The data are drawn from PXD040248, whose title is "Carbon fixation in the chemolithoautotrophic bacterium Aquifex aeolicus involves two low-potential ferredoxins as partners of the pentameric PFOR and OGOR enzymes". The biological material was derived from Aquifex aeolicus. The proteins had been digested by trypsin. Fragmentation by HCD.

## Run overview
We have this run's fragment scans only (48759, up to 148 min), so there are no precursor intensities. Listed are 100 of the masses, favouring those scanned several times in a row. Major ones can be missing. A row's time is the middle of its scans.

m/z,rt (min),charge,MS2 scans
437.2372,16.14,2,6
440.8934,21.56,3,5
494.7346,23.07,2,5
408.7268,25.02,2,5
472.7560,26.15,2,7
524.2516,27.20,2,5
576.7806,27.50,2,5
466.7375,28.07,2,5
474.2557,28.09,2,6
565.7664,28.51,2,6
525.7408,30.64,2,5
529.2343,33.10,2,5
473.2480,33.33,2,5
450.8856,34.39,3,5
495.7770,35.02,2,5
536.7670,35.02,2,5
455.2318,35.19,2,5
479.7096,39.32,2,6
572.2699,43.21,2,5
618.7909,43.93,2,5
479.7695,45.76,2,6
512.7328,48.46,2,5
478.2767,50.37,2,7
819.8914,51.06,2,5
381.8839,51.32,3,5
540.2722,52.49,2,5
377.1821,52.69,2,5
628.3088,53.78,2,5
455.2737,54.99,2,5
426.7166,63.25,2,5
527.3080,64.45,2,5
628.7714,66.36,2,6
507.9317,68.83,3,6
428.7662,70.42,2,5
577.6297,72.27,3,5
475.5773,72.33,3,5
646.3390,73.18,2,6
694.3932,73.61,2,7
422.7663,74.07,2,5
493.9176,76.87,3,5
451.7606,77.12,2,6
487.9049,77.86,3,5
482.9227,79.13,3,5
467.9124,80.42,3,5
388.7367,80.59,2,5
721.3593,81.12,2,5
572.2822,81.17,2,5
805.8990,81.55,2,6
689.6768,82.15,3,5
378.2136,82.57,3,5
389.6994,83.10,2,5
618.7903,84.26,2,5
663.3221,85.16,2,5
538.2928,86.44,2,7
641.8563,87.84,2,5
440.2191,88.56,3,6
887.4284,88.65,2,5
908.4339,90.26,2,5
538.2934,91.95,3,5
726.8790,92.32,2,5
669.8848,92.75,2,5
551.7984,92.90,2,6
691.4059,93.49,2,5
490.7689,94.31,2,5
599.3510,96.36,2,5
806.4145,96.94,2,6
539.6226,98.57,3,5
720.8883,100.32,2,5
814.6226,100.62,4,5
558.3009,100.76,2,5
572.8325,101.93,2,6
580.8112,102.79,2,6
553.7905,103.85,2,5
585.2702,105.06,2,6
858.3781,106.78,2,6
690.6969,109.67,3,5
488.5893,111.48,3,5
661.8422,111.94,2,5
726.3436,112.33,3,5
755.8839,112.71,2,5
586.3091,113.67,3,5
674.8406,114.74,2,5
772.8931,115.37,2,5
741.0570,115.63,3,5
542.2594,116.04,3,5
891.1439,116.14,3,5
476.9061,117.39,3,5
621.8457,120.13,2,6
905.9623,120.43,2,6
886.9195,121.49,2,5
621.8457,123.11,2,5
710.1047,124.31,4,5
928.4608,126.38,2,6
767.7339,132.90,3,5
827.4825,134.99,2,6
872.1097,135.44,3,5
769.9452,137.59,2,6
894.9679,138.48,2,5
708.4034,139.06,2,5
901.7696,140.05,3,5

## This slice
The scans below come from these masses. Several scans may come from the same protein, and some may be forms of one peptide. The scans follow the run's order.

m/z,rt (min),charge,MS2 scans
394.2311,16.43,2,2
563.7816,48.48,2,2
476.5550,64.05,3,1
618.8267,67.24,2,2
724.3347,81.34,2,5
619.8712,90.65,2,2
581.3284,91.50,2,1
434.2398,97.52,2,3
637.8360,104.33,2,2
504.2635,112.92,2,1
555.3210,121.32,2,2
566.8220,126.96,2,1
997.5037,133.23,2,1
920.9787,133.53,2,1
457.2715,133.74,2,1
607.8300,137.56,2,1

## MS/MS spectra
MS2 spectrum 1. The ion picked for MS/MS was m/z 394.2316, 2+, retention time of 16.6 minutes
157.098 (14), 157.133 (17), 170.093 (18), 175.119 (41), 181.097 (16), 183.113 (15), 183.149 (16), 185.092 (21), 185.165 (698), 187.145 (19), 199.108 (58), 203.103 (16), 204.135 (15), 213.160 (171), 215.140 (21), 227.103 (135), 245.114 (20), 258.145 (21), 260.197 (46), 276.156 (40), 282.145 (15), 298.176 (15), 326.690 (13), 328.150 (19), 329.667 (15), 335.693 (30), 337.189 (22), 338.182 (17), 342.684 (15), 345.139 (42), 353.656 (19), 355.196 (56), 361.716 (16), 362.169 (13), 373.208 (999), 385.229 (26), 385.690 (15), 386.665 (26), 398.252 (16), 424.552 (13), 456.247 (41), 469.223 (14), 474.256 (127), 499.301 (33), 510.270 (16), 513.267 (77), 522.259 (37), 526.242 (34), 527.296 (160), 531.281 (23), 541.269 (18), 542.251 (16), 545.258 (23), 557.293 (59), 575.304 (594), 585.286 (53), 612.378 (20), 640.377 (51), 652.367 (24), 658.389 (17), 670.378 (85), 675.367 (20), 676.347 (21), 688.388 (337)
Suggested sequence: VLTTPEK (0.99)
Protein: 4Fe-4S Mo/W bis-MGD-type domain-containing protein (aq_116, O66518)
Matched peaks:
ion	m/z
y3	373.21
a2	185.17
y5	575.30
y6	688.39
b2	213.16
int PE	227.10
y4	474.26
y6-18	670.38
y5-18	557.29
int TP	199.11
y3-18	355.20
y4-18	456.25
y2	276.16
y6-18^2	335.69
precursor-18^2	385.23
int TT-18	185.09
y2-18	258.15
int LT	215.14
int TPE	328.15
int LT-28	187.15
int TT	203.10
int TP-18	181.10

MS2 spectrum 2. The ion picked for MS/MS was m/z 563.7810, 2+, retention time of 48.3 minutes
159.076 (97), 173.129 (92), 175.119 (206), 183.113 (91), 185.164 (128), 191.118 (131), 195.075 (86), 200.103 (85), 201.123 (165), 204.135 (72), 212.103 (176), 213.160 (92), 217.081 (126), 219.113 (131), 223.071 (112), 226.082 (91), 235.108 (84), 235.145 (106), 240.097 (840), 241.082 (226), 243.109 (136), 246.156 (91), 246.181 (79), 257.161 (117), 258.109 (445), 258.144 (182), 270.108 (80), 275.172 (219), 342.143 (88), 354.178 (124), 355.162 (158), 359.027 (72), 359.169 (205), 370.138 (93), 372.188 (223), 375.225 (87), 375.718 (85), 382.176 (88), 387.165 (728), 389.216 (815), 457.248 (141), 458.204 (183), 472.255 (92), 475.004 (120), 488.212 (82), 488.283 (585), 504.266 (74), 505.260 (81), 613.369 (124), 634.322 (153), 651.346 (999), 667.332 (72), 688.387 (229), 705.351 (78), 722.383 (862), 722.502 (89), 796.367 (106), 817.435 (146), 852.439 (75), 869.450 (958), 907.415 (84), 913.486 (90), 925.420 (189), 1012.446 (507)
Suggested sequence: EQFAYVNQK (0.99)
Protein: 4Fe-4S Mo/W bis-MGD-type domain-containing protein (aq_116, O66518)
Matched peaks:
ion	m/z
y5	651.35
y7	869.45
y6	722.38
b2-18	240.10
y3	389.22
b3-18	387.17
y4	488.28
b2	258.11
b2-17	241.08
y3-17	372.19
y2	275.17
b4-18	458.20
y2-17	258.14
y5-17	634.32
int NQ	243.11
int FA-28	191.12
int FA	219.11
y2-18	257.16
int FAY	382.18
int AY	235.11
y6-17	705.35

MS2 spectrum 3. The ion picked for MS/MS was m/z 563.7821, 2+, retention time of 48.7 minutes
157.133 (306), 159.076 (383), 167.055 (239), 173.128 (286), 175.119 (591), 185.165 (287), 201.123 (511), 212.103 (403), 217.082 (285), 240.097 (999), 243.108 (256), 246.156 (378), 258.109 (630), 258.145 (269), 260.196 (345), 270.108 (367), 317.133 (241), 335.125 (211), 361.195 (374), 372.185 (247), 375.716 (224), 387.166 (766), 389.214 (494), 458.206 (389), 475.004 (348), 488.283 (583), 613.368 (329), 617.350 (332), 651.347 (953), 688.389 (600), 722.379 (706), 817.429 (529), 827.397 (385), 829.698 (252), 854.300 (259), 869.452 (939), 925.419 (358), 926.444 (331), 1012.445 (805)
Same precursor as scan 2 and at about the same time. The peaks in common include scan 2's b2, y3, y4, y5, y6 and y7.
Suggested sequence: EQFAYVNQK (0.99)
Protein: 4Fe-4S Mo/W bis-MGD-type domain-containing protein (aq_116, O66518)
Matched peaks:
ion	m/z
b2-18	240.10
y5	651.35
y7	869.45
b3-18	387.17
y6	722.38
b2	258.11
y4	488.28
y3	389.21
b4-18	458.21
y2-17	258.15
int NQ	243.11
y3-17	372.19

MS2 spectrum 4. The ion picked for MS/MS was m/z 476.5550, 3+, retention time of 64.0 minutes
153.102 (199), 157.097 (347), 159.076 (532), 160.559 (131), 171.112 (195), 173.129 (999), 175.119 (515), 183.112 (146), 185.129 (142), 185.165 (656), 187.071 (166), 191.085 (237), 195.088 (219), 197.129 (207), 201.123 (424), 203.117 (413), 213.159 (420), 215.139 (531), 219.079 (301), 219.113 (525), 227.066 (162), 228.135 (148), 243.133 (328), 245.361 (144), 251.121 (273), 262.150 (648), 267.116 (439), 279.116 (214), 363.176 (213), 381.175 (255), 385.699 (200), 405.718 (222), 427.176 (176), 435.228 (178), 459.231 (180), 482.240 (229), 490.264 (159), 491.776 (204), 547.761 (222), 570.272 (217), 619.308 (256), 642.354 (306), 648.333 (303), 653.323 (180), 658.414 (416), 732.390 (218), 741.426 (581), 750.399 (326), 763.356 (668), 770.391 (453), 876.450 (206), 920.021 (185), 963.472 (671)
Suggested sequence: GEFMSIDTDEKR (0.99)
Protein: Gliding motility protein MglA (mglA2, O67684)
Matched peaks:
ion	m/z
y8	963.47
y6	763.36
a2	159.08
y1	175.12
y5	648.33
y8^2	482.24
y9^2	547.76
y7	876.45
b2	187.07

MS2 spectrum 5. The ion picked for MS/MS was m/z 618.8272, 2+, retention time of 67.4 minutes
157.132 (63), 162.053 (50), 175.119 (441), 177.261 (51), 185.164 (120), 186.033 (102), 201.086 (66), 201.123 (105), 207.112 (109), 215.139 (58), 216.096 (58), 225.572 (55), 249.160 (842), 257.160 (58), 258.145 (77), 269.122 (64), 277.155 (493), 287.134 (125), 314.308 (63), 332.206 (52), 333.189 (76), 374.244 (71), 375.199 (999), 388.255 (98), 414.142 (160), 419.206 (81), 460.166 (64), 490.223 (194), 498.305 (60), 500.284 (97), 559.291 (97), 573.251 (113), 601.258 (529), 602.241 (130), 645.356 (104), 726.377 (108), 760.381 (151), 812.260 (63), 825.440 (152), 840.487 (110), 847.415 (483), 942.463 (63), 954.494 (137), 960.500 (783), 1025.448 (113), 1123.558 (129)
Suggested sequence: IYLSDEQIQK (0.99)
Protein: 4Fe-4S Mo/W bis-MGD-type domain-containing protein (aq_116, O66518)
Matched peaks:
ion	m/z
a2	249.16
y8	960.50
b2	277.16
y7	847.42
y6	760.38
y9	1123.56
y5	645.36
y3	388.26
y2-17	258.15
int SDEQ	460.17
y4-18	498.31
y2-18	257.16

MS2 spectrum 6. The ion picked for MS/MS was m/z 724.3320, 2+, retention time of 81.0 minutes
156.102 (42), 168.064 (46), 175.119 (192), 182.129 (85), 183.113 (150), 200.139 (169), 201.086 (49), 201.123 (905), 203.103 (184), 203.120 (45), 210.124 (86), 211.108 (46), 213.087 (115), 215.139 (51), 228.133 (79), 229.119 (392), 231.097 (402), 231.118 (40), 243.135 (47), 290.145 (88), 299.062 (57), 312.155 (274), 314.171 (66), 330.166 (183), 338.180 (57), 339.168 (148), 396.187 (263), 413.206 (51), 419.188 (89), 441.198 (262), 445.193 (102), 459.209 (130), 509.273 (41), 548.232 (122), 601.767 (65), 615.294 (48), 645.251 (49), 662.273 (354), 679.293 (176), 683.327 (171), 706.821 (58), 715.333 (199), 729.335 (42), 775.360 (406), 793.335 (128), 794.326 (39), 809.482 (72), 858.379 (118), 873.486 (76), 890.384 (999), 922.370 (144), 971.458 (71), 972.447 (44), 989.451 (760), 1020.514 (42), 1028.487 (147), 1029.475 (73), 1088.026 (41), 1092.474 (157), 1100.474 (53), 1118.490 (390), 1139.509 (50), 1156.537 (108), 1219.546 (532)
Suggested sequence: DITEVDINEEDR (0.99)
Protein: 4Fe-4S Mo/W bis-MGD-type domain-containing protein (aq_116, O66518)
Matched peaks:
ion	m/z
y7	890.38
a2	201.12
y8	989.45
y10	1219.55
y6	775.36
int TE	231.10
b2	229.12
y9	1118.49
y5	662.27
b3-18	312.16
b4-18	441.20
precursor-18^2	715.33
y1	175.12
int TE-28	203.10
b3	330.17
b4	459.21
y4	548.23
int TE-18	213.09
int TEVD	445.19
y3	419.19
y2	290.15
b9	1029.48
y10-17^2	601.77
y9-18	1100.47
int IT	215.14
y5-17	645.25
b2-18	211.11
Probably co-isolated: QVQGLENPM[+15.9949]EMR, charge 2, m/z 724.34; its peaks: b2 228.13, y5 679.29, y6 793.34, y7 922.37, y9 1092.47

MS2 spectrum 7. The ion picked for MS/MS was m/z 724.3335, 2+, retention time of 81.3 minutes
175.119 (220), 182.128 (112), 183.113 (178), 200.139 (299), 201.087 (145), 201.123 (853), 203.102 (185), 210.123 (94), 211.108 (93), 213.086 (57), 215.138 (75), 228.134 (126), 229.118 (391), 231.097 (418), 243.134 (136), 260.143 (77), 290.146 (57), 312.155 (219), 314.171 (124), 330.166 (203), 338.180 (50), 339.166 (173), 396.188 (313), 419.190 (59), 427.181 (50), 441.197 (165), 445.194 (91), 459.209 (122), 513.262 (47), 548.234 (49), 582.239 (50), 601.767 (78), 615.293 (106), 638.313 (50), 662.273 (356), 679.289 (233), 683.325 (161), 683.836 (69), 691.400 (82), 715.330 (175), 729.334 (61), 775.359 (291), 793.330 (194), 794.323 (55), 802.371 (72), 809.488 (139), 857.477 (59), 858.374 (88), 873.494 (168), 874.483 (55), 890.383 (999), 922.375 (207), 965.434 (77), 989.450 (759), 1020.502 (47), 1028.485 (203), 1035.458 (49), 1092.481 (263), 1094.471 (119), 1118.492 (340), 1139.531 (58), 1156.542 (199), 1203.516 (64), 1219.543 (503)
Same precursor as scan 6 and at about the same time. Shared peaks include that scan's y3, y4, y5, y6, y7, y8, y9 and y10.
Suggested sequence: DITEVDINEEDR (0.99)
Protein: 4Fe-4S Mo/W bis-MGD-type domain-containing protein (aq_116, O66518)
Matched peaks:
ion	m/z
y7	890.38
a2	201.12
y8	989.45
y10	1219.54
int TE	231.10
b2	229.12
y5	662.27
y9	1118.49
int IN-28	200.14
y6	775.36
y1	175.12
b3-18	312.16
b3	330.17
int TE-28	203.10
precursor-18^2	715.33
b4-18	441.20
int IN	228.13
b4	459.21
b2-18	211.11
int TEVD	445.19
y10-17^2	601.77
int IT	215.14
y3	419.19
int TE-18	213.09
y2	290.15
y4	548.23

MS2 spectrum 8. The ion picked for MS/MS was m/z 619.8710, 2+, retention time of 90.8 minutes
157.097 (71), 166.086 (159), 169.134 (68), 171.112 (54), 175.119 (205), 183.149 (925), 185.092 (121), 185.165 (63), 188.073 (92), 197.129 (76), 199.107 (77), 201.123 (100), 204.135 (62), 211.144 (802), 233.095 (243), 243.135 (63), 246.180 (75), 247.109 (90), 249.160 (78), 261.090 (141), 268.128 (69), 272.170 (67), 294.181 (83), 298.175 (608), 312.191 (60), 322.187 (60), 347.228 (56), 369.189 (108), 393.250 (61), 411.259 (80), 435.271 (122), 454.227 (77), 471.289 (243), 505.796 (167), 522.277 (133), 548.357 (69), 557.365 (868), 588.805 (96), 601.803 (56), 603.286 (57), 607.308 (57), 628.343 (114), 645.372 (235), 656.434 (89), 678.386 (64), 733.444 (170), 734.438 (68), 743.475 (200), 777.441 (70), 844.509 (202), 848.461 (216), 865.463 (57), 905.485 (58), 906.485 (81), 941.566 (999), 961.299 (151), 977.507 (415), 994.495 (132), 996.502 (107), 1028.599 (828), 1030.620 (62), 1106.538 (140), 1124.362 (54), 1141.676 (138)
Suggested sequence: PLSPTSVPLTVK (0.99)
Protein: 4Fe-4S Mo/W bis-MGD-type domain-containing protein (aq_116, O66518)
Matched peaks:
ion	m/z
y9	941.57
a2	183.15
y5	557.37
y10	1028.60
b2	211.14
b3	298.18
y9^2	471.29
y8	844.51
y7	743.48
y10-18^2	505.80
y11	1141.68
int SP	185.09
int LS	201.12
y6	656.43
int PLT-18	294.18
int VPLT	411.26
int PT	199.11
int VP	197.13
y2	246.18
int SP-28	157.10
int VP-28	169.13
int PLT	312.19
y3	347.23
int PT-28	171.11

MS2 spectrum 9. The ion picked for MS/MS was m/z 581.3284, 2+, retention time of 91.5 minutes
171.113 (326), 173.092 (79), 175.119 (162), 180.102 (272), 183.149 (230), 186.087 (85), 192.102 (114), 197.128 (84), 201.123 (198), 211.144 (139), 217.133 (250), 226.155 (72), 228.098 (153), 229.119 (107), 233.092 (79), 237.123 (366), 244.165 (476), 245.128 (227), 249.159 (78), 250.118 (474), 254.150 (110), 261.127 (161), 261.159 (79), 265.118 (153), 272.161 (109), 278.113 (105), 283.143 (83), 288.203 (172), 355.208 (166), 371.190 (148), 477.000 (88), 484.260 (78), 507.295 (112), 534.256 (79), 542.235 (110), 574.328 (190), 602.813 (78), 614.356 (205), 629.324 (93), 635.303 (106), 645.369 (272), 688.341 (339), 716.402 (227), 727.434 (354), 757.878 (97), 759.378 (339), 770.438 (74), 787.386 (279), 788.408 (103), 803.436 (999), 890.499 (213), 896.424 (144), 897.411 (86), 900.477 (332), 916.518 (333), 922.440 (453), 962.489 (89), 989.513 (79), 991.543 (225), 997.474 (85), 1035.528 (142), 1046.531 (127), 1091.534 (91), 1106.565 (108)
Suggested sequence: GITYIQEIPK (0.99)
Protein: 4Fe-4S Mo/W bis-MGD-type domain-containing protein (aq_116, O66518)
Matched peaks:
ion	m/z
y2	244.17
y6	727.43
b8-18	900.48
b2	171.11
y8	991.54
y7	890.50
y5	614.36
int IQE	371.19
b3-18	254.15
b3	272.16
int YIQE	534.26
y2-18	226.16
Probably co-isolated: NYGQTAAIYAGFEHAK, charge 3, m/z 580.95; its peaks: b2 278.11, y3 355.21, y6 688.34, y7 759.38, y8 922.44, y9 1035.53, y10 1106.57

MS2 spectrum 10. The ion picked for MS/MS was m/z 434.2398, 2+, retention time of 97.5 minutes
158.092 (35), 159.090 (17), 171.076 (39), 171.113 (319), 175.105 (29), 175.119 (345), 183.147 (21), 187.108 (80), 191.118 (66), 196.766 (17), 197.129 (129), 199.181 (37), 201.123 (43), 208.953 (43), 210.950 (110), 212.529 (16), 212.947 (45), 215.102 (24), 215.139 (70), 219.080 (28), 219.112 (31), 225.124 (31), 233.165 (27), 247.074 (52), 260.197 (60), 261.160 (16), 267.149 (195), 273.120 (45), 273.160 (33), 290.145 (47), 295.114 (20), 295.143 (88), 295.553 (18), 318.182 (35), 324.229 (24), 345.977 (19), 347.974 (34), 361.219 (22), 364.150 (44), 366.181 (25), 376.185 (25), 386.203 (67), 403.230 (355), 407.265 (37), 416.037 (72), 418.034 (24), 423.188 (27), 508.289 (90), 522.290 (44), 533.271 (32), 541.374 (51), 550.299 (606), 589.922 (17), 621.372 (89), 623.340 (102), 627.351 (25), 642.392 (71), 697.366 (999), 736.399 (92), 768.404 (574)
Suggested sequence: VAFFLDR (0.99)
Protein: 4Fe-4S Mo/W bis-MGD-type domain-containing protein (aq_116, O66518)
Matched peaks:
ion	m/z
y5	697.37
y4	550.30
y6	768.40
y3	403.23
y1	175.12
b2	171.11
int FF-28	267.15
int FF	295.14
y3-17	386.20
int AF-28	191.12
y2	290.15
y2-17	273.12
y1-17	158.09
b3	318.18
y4-17	533.27
int AF	219.11
int FL-28	233.17
int FLD	376.19
int AFF	366.18
int FL	261.16

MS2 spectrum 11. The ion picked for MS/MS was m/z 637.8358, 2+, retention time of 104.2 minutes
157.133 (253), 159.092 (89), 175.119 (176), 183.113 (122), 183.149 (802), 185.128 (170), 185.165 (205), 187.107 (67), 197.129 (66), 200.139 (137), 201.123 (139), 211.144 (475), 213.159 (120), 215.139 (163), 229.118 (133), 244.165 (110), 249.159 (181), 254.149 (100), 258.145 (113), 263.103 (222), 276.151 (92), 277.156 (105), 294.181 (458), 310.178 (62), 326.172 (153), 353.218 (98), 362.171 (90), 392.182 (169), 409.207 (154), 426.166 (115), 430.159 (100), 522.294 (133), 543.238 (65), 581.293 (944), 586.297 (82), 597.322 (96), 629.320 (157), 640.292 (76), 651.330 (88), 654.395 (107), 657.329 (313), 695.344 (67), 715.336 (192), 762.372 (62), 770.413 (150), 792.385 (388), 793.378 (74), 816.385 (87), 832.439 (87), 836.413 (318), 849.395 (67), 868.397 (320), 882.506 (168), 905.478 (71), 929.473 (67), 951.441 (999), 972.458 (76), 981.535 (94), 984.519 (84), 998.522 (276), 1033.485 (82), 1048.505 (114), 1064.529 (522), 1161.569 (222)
Suggested sequence: IPIDGQEIDFK (0.99)
Protein: Gliding motility protein MglA (mglA2, O67684)
Matched peaks:
ion	m/z
y8	951.44
y10^2	581.29
a2	183.15
y9	1064.53
b2	211.14
y2	294.18
y7	836.41
y10	1161.57
int DF	263.10
y3-17	392.18
precursor-17^2	629.32
y3	409.21
y5^2	326.17
int ID-28	201.12
y4	522.29
int ID	229.12
y2-17	277.16
int DGQE	430.16
y5	651.33
int PIDGQE	640.29
y6-17	762.37

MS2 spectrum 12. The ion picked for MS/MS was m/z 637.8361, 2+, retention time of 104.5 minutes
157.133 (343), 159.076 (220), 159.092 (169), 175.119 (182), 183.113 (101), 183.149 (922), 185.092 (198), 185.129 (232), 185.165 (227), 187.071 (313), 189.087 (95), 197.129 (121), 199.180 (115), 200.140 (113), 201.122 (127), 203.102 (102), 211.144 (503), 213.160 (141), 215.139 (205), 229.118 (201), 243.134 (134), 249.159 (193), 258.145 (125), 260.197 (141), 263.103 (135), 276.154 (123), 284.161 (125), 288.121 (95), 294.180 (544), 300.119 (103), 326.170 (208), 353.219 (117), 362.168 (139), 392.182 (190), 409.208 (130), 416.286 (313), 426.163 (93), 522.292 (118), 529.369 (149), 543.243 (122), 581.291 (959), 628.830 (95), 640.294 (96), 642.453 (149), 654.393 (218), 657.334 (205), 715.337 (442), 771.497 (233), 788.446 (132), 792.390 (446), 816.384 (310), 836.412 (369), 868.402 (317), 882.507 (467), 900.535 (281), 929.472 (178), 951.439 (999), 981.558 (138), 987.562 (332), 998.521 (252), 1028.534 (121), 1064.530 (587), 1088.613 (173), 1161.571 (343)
The same precursor as scan 11 and at about the same time. Recurring here: scan 11's y3, y4, y5^2, y7, y8, y9, y10 and y10^2.
Suggested sequence: IPIDGQEIDFK (0.99)
Protein: Gliding motility protein MglA (mglA2, O67684)
Matched peaks:
ion	m/z
y8	951.44
y10^2	581.29
a2	183.15
y9	1064.53
y2	294.18
b2	211.14
y7	836.41
y10	1161.57
y5^2	326.17
y3-17	392.18
y3	409.21
y4	522.29
int PIDGQE	640.29
precursor-18^2	628.83

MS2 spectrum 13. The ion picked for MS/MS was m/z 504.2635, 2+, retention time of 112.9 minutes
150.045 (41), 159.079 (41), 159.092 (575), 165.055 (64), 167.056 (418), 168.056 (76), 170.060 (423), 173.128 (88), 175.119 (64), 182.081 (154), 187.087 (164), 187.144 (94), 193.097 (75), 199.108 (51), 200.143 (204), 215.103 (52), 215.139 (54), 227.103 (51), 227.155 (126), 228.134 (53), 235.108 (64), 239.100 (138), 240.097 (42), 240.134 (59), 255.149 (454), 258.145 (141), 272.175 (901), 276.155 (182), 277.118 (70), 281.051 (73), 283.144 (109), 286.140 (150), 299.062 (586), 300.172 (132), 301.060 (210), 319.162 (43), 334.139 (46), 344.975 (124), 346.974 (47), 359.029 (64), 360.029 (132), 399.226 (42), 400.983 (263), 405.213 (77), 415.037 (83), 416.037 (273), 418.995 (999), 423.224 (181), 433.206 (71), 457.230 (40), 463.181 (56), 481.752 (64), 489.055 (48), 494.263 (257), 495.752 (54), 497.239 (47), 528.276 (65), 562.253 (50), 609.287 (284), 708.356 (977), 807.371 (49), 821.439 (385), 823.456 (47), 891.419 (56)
Suggested sequence: WIVDAFEK (0.99)
Protein: 4Fe-4S Mo/W bis-MGD-type domain-containing protein (aq_116, O66518)
Matched peaks:
ion	m/z
y6	708.36
a2	272.18
imm(W)	159.09
y7	821.44
y5	609.29
y4	494.26
y2	276.16
y3	423.22
int VDA	286.14
y2-18	258.15
b2	300.17
y3-18	405.21
int VDAF	433.21
int DAFE	463.18
precursor-17^2	495.75
int DAF	334.14
int IVDA	399.23

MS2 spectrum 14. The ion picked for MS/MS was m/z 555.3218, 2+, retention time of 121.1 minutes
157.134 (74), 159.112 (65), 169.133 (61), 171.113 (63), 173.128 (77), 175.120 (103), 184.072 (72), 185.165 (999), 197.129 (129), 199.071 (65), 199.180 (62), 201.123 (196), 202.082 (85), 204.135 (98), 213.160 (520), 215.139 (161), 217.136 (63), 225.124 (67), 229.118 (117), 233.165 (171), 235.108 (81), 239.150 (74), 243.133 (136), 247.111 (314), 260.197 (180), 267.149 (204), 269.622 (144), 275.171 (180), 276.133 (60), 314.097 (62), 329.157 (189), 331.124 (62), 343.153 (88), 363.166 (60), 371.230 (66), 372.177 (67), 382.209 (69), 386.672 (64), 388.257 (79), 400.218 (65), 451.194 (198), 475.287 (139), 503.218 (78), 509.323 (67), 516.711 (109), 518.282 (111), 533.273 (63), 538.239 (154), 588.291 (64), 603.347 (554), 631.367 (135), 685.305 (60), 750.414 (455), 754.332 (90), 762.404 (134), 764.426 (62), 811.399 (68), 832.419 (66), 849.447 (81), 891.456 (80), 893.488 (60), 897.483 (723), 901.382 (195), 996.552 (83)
Suggested sequence: IVFFGASLAGK (0.99)
Protein: Gliding motility protein MglA (mglA2, O67684)
Matched peaks:
ion	m/z
a2	185.17
y9	897.48
y7	603.35
b2	213.16
y8	750.41
int SL	201.12
y3	275.17
y5	475.29
y2	204.14
y10	996.55
y4	388.26
int SL-28	173.13
y4-17	371.23
int FGAS	363.17
int FGA	276.13
Probably co-isolated: HRDEFSEMLEELK, charge 3, m/z 554.93; its peaks: y2 260.20, y4 518.28, b4 538.24, y5 631.37, b5 685.31, y6 762.40, y7 891.46, b7 901.38

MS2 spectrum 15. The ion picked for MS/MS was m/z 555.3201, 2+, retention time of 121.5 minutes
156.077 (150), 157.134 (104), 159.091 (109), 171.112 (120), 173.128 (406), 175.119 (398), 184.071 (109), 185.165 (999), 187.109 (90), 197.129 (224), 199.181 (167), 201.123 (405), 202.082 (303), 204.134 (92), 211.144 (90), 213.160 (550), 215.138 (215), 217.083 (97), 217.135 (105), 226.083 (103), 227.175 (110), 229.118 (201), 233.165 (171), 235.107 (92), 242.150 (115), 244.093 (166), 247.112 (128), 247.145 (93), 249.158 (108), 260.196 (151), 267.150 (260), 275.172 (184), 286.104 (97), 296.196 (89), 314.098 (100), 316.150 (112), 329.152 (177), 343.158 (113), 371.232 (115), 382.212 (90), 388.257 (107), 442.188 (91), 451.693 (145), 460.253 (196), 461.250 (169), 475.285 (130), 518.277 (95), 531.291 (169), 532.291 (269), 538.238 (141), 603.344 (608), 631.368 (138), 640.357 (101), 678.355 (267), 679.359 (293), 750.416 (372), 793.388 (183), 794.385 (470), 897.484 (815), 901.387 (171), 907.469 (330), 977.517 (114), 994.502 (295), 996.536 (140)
The same precursor as scan 14 and at about the same time. The peaks in common include scan 14's b2, y2, y3, y4, y5, y7, y8 and y9.
Suggested sequence: IVFFGASLAGK (0.99)
Protein: Gliding motility protein MglA (mglA2, O67684)
Matched peaks:
ion	m/z
a2	185.17
y9	897.48
y7	603.34
b2	213.16
y8	750.42
y3	275.17
y5	475.29
y4-17	371.23
int LAG	242.15
y4	388.26
y2	204.13
y2-17	187.11
Probably co-isolated: LSLDFAGIDR, charge 2, m/z 553.80; its peaks: y1 175.12, b2 201.12, y4 460.25, y5 531.29, y6 678.36, y7 793.39

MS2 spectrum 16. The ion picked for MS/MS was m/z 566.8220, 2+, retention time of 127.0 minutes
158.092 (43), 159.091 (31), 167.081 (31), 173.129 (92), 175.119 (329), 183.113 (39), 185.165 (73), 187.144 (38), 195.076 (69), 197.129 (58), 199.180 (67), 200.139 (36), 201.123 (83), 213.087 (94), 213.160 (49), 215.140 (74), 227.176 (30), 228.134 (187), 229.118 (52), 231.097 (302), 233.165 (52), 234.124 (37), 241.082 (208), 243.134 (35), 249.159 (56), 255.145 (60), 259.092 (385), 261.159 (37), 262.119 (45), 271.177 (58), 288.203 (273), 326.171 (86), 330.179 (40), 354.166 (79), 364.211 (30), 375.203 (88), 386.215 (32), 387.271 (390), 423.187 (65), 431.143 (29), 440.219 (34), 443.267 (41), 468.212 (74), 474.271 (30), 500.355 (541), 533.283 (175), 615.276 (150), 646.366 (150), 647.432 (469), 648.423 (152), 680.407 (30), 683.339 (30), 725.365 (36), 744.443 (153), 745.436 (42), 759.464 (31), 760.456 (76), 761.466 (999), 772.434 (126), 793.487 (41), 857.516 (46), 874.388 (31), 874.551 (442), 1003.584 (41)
Suggested sequence: EEINFLVLR (0.99)
Protein: Gliding motility protein MglA (mglA2, O67684)
Matched peaks:
ion	m/z
y6	761.47
y4	500.36
y7	874.55
y3	387.27
b2	259.09
y1	175.12
a2	231.10
y2	288.20
b2-18	241.08
int IN	228.13
y6-17	744.44
b5-18	615.28
int INF	375.20
b3-18	354.17
b4-18	468.21
int EI-28	215.14
int LV-28	185.17
y2-17	271.18
int FL-28	233.17
int LV	213.16
y7-17	857.52
int NF	262.12
y1-17	158.09
y8	1003.58
int NF-28	234.12
int FL	261.16
int IN-28	200.14
int EI	243.13
int NFLV	474.27

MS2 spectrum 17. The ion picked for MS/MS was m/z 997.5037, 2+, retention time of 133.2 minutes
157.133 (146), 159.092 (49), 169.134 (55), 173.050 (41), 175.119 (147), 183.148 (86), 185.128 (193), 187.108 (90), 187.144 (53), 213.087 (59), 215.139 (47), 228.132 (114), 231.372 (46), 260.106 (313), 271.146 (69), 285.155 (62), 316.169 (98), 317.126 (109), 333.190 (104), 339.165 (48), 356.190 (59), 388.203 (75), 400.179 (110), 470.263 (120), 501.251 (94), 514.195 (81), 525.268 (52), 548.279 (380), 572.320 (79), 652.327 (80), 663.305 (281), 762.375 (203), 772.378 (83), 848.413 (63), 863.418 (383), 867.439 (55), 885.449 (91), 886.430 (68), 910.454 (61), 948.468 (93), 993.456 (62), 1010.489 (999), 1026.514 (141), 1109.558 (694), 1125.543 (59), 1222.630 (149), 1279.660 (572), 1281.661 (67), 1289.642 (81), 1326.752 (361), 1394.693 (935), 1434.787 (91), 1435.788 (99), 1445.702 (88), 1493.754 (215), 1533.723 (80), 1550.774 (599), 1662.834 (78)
Suggested sequence: AIMQGVDGLVFTVDSQTGR (0.99)
Protein: Gliding motility protein MglA (mglA2, O67684)
Matched peaks:
ion	m/z
y9	1010.49
y13	1394.69
y10	1109.56
y15	1550.77
y12	1279.66
y8	863.42
y5	548.28
int MQ	260.11
y6	663.31
y14	1493.75
y7	762.38
b2	185.13
y11	1222.63
y1	175.12
a2	157.13
int MQG	317.13
y3	333.19
b3	316.17
b5	501.25
b9	885.45
b8	772.38
y9-17	993.46
int QGV	285.16
b9-18	867.44

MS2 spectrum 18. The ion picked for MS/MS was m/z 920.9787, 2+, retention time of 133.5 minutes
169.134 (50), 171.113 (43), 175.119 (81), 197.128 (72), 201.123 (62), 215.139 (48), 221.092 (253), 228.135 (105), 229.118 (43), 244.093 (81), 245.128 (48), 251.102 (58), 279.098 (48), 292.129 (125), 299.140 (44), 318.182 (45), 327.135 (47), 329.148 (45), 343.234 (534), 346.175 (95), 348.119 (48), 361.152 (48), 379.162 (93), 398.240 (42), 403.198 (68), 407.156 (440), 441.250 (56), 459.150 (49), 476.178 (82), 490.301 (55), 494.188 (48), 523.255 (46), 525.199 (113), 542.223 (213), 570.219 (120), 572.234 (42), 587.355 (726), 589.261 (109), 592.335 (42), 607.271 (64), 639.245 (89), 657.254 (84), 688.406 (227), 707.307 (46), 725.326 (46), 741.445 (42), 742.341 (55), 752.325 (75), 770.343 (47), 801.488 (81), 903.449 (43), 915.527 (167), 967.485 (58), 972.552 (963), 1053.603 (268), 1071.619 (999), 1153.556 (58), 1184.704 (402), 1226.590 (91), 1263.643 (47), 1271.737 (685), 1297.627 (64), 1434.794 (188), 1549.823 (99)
Suggested sequence: YGADYSIVGNITPFPVK (0.99)
Protein: 4Fe-4S Mo/W bis-MGD-type domain-containing protein (aq_116, O66518)
Matched peaks:
ion	m/z
y10	1071.62
y9	972.55
y5	587.36
y12	1271.74
y3	343.23
b4	407.16
y11	1184.70
y10-18	1053.60
b2	221.09
y6	688.41
a5	542.22
y13	1434.79
y8	915.53
b3	292.13
b5	570.22
int NI	228.14
y14	1549.82
int TPF	346.18
a4	379.16
b6-18	639.25
b6	657.25
int GAD	244.09
y7	801.49
b7-18	752.33
int PV	197.13
int SI	201.12
int YS	251.10
b11	1153.56
int PFPV	441.25
y4	490.30
a7	742.34
int PV-28	169.13
int DY	279.10
int PF	245.13
int IT	215.14
b7	770.34

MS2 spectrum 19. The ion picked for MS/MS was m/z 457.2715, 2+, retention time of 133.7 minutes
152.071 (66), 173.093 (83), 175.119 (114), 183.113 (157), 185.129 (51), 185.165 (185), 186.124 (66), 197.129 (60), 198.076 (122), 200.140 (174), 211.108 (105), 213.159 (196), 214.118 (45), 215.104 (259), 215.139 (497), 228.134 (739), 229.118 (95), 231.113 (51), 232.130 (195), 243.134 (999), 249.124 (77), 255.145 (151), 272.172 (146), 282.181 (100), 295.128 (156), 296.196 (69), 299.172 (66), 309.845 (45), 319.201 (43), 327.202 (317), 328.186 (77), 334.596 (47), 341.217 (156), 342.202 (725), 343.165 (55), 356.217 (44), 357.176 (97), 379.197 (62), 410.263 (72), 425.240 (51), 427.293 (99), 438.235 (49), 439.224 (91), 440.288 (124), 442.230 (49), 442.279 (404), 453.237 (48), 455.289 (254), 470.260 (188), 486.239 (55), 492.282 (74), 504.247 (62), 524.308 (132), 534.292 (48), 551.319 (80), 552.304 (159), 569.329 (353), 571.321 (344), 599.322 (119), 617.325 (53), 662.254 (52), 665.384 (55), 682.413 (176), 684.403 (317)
Suggested sequence: LEVLNLNV (0.99)
Protein: 4Fe-4S Mo/W bis-MGD-type domain-containing protein (aq_116, O66518)
Matched peaks:
ion	m/z
b2	243.13
b3	342.20
a2	215.14
b5	569.33
y3-18	327.20
y2-17	215.10
b4	455.29
y2	232.13
b6	682.41
b5-17	552.30
int LNL	341.22
int VLNL	440.29
a4	427.29
b5-18	551.32
y3-17	328.19
b6-17	665.38
y4-17	442.23
y2-18	214.12
Probably co-isolated: EFINLALEGLPR, charge 3, m/z 457.93; its peaks: y1 175.12, y2 272.17, y4 442.28, b4 504.25, y5 571.32, b5 617.33, y6 684.40

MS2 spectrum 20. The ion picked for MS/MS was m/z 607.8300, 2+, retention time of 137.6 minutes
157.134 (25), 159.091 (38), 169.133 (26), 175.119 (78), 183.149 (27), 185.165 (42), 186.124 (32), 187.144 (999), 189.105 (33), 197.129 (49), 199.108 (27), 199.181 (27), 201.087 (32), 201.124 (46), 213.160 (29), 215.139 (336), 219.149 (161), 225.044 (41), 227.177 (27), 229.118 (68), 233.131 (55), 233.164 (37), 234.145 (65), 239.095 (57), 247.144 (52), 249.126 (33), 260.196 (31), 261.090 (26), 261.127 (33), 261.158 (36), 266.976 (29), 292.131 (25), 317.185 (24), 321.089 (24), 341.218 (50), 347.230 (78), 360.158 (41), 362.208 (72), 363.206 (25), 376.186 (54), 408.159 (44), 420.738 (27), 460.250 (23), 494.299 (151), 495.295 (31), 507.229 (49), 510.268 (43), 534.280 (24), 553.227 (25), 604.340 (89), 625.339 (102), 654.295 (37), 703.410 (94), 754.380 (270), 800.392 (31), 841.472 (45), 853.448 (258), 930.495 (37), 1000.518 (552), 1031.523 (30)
Suggested sequence: TLFVEMFLSK (0.99)
Protein: Gliding motility protein MglA (mglA2, O67684)
Matched peaks:
ion	m/z
a2	187.14
y8	1000.52
b2	215.14
y6	754.38
y7	853.45
int FV-28	219.15
y4	494.30
y5	625.34
y3	347.23
b3	362.21
int VE	229.12
y2	234.15
int FVE	376.19
int FV	247.14
int FVEM	507.23
b2-18	197.13
int LS	201.12
int EMF	408.16
int VEM	360.16
int LF-28	233.16
int LF	261.16
int EM	261.09

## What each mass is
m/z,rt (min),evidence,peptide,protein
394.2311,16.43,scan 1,VLTTPEK,4Fe-4S Mo/W bis-MGD-type domain-containing protein (O66518)
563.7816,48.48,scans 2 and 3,EQFAYVNQK,4Fe-4S Mo/W bis-MGD-type domain-containing protein (O66518)
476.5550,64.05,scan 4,GEFMSIDTDEKR,mglA2
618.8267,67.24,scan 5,IYLSDEQIQK,4Fe-4S Mo/W bis-MGD-type domain-containing protein (O66518)
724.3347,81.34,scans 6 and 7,DITEVDINEEDR,4Fe-4S Mo/W bis-MGD-type domain-containing protein (O66518)
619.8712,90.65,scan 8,PLSPTSVPLTVK,4Fe-4S Mo/W bis-MGD-type domain-containing protein (O66518)
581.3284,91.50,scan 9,GITYIQEIPK,4Fe-4S Mo/W bis-MGD-type domain-containing protein (O66518)
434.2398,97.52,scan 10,VAFFLDR,4Fe-4S Mo/W bis-MGD-type domain-containing protein (O66518)
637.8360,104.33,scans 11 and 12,IPIDGQEIDFK,mglA2
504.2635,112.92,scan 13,WIVDAFEK,4Fe-4S Mo/W bis-MGD-type domain-containing protein (O66518)
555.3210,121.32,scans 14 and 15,IVFFGASLAGK,mglA2
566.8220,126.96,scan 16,EEINFLVLR,mglA2
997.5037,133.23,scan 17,AIMQGVDGLVFTVDSQTGR,mglA2
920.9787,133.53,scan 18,YGADYSIVGNITPFPVK,4Fe-4S Mo/W bis-MGD-type domain-containing protein (O66518)
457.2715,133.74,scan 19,LEVLNLNV,4Fe-4S Mo/W bis-MGD-type domain-containing protein (O66518)
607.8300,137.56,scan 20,TLFVEMFLSK,mglA2

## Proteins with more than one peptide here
- Scans 1, 2, 3, 5, 6, 7, 8, 9, 10, 13, 18 and 19: 10 peptides of 4Fe-4S Mo/W bis-MGD-type domain-containing protein (aq_116, O66518). These scans cover residues 2-13, 61-70, 106-112, 171-178, 200-206, 262-278, 301-310, 403-414, 445-453 and 513-520 of its 520 residues.
- Scans 4, 11, 12, 14, 15, 16, 17 and 20: 6 peptides of Gliding motility protein MglA (mglA2, O67684). These scans cover residues 5-15, 34-66 and 82-109 of its 141 residues.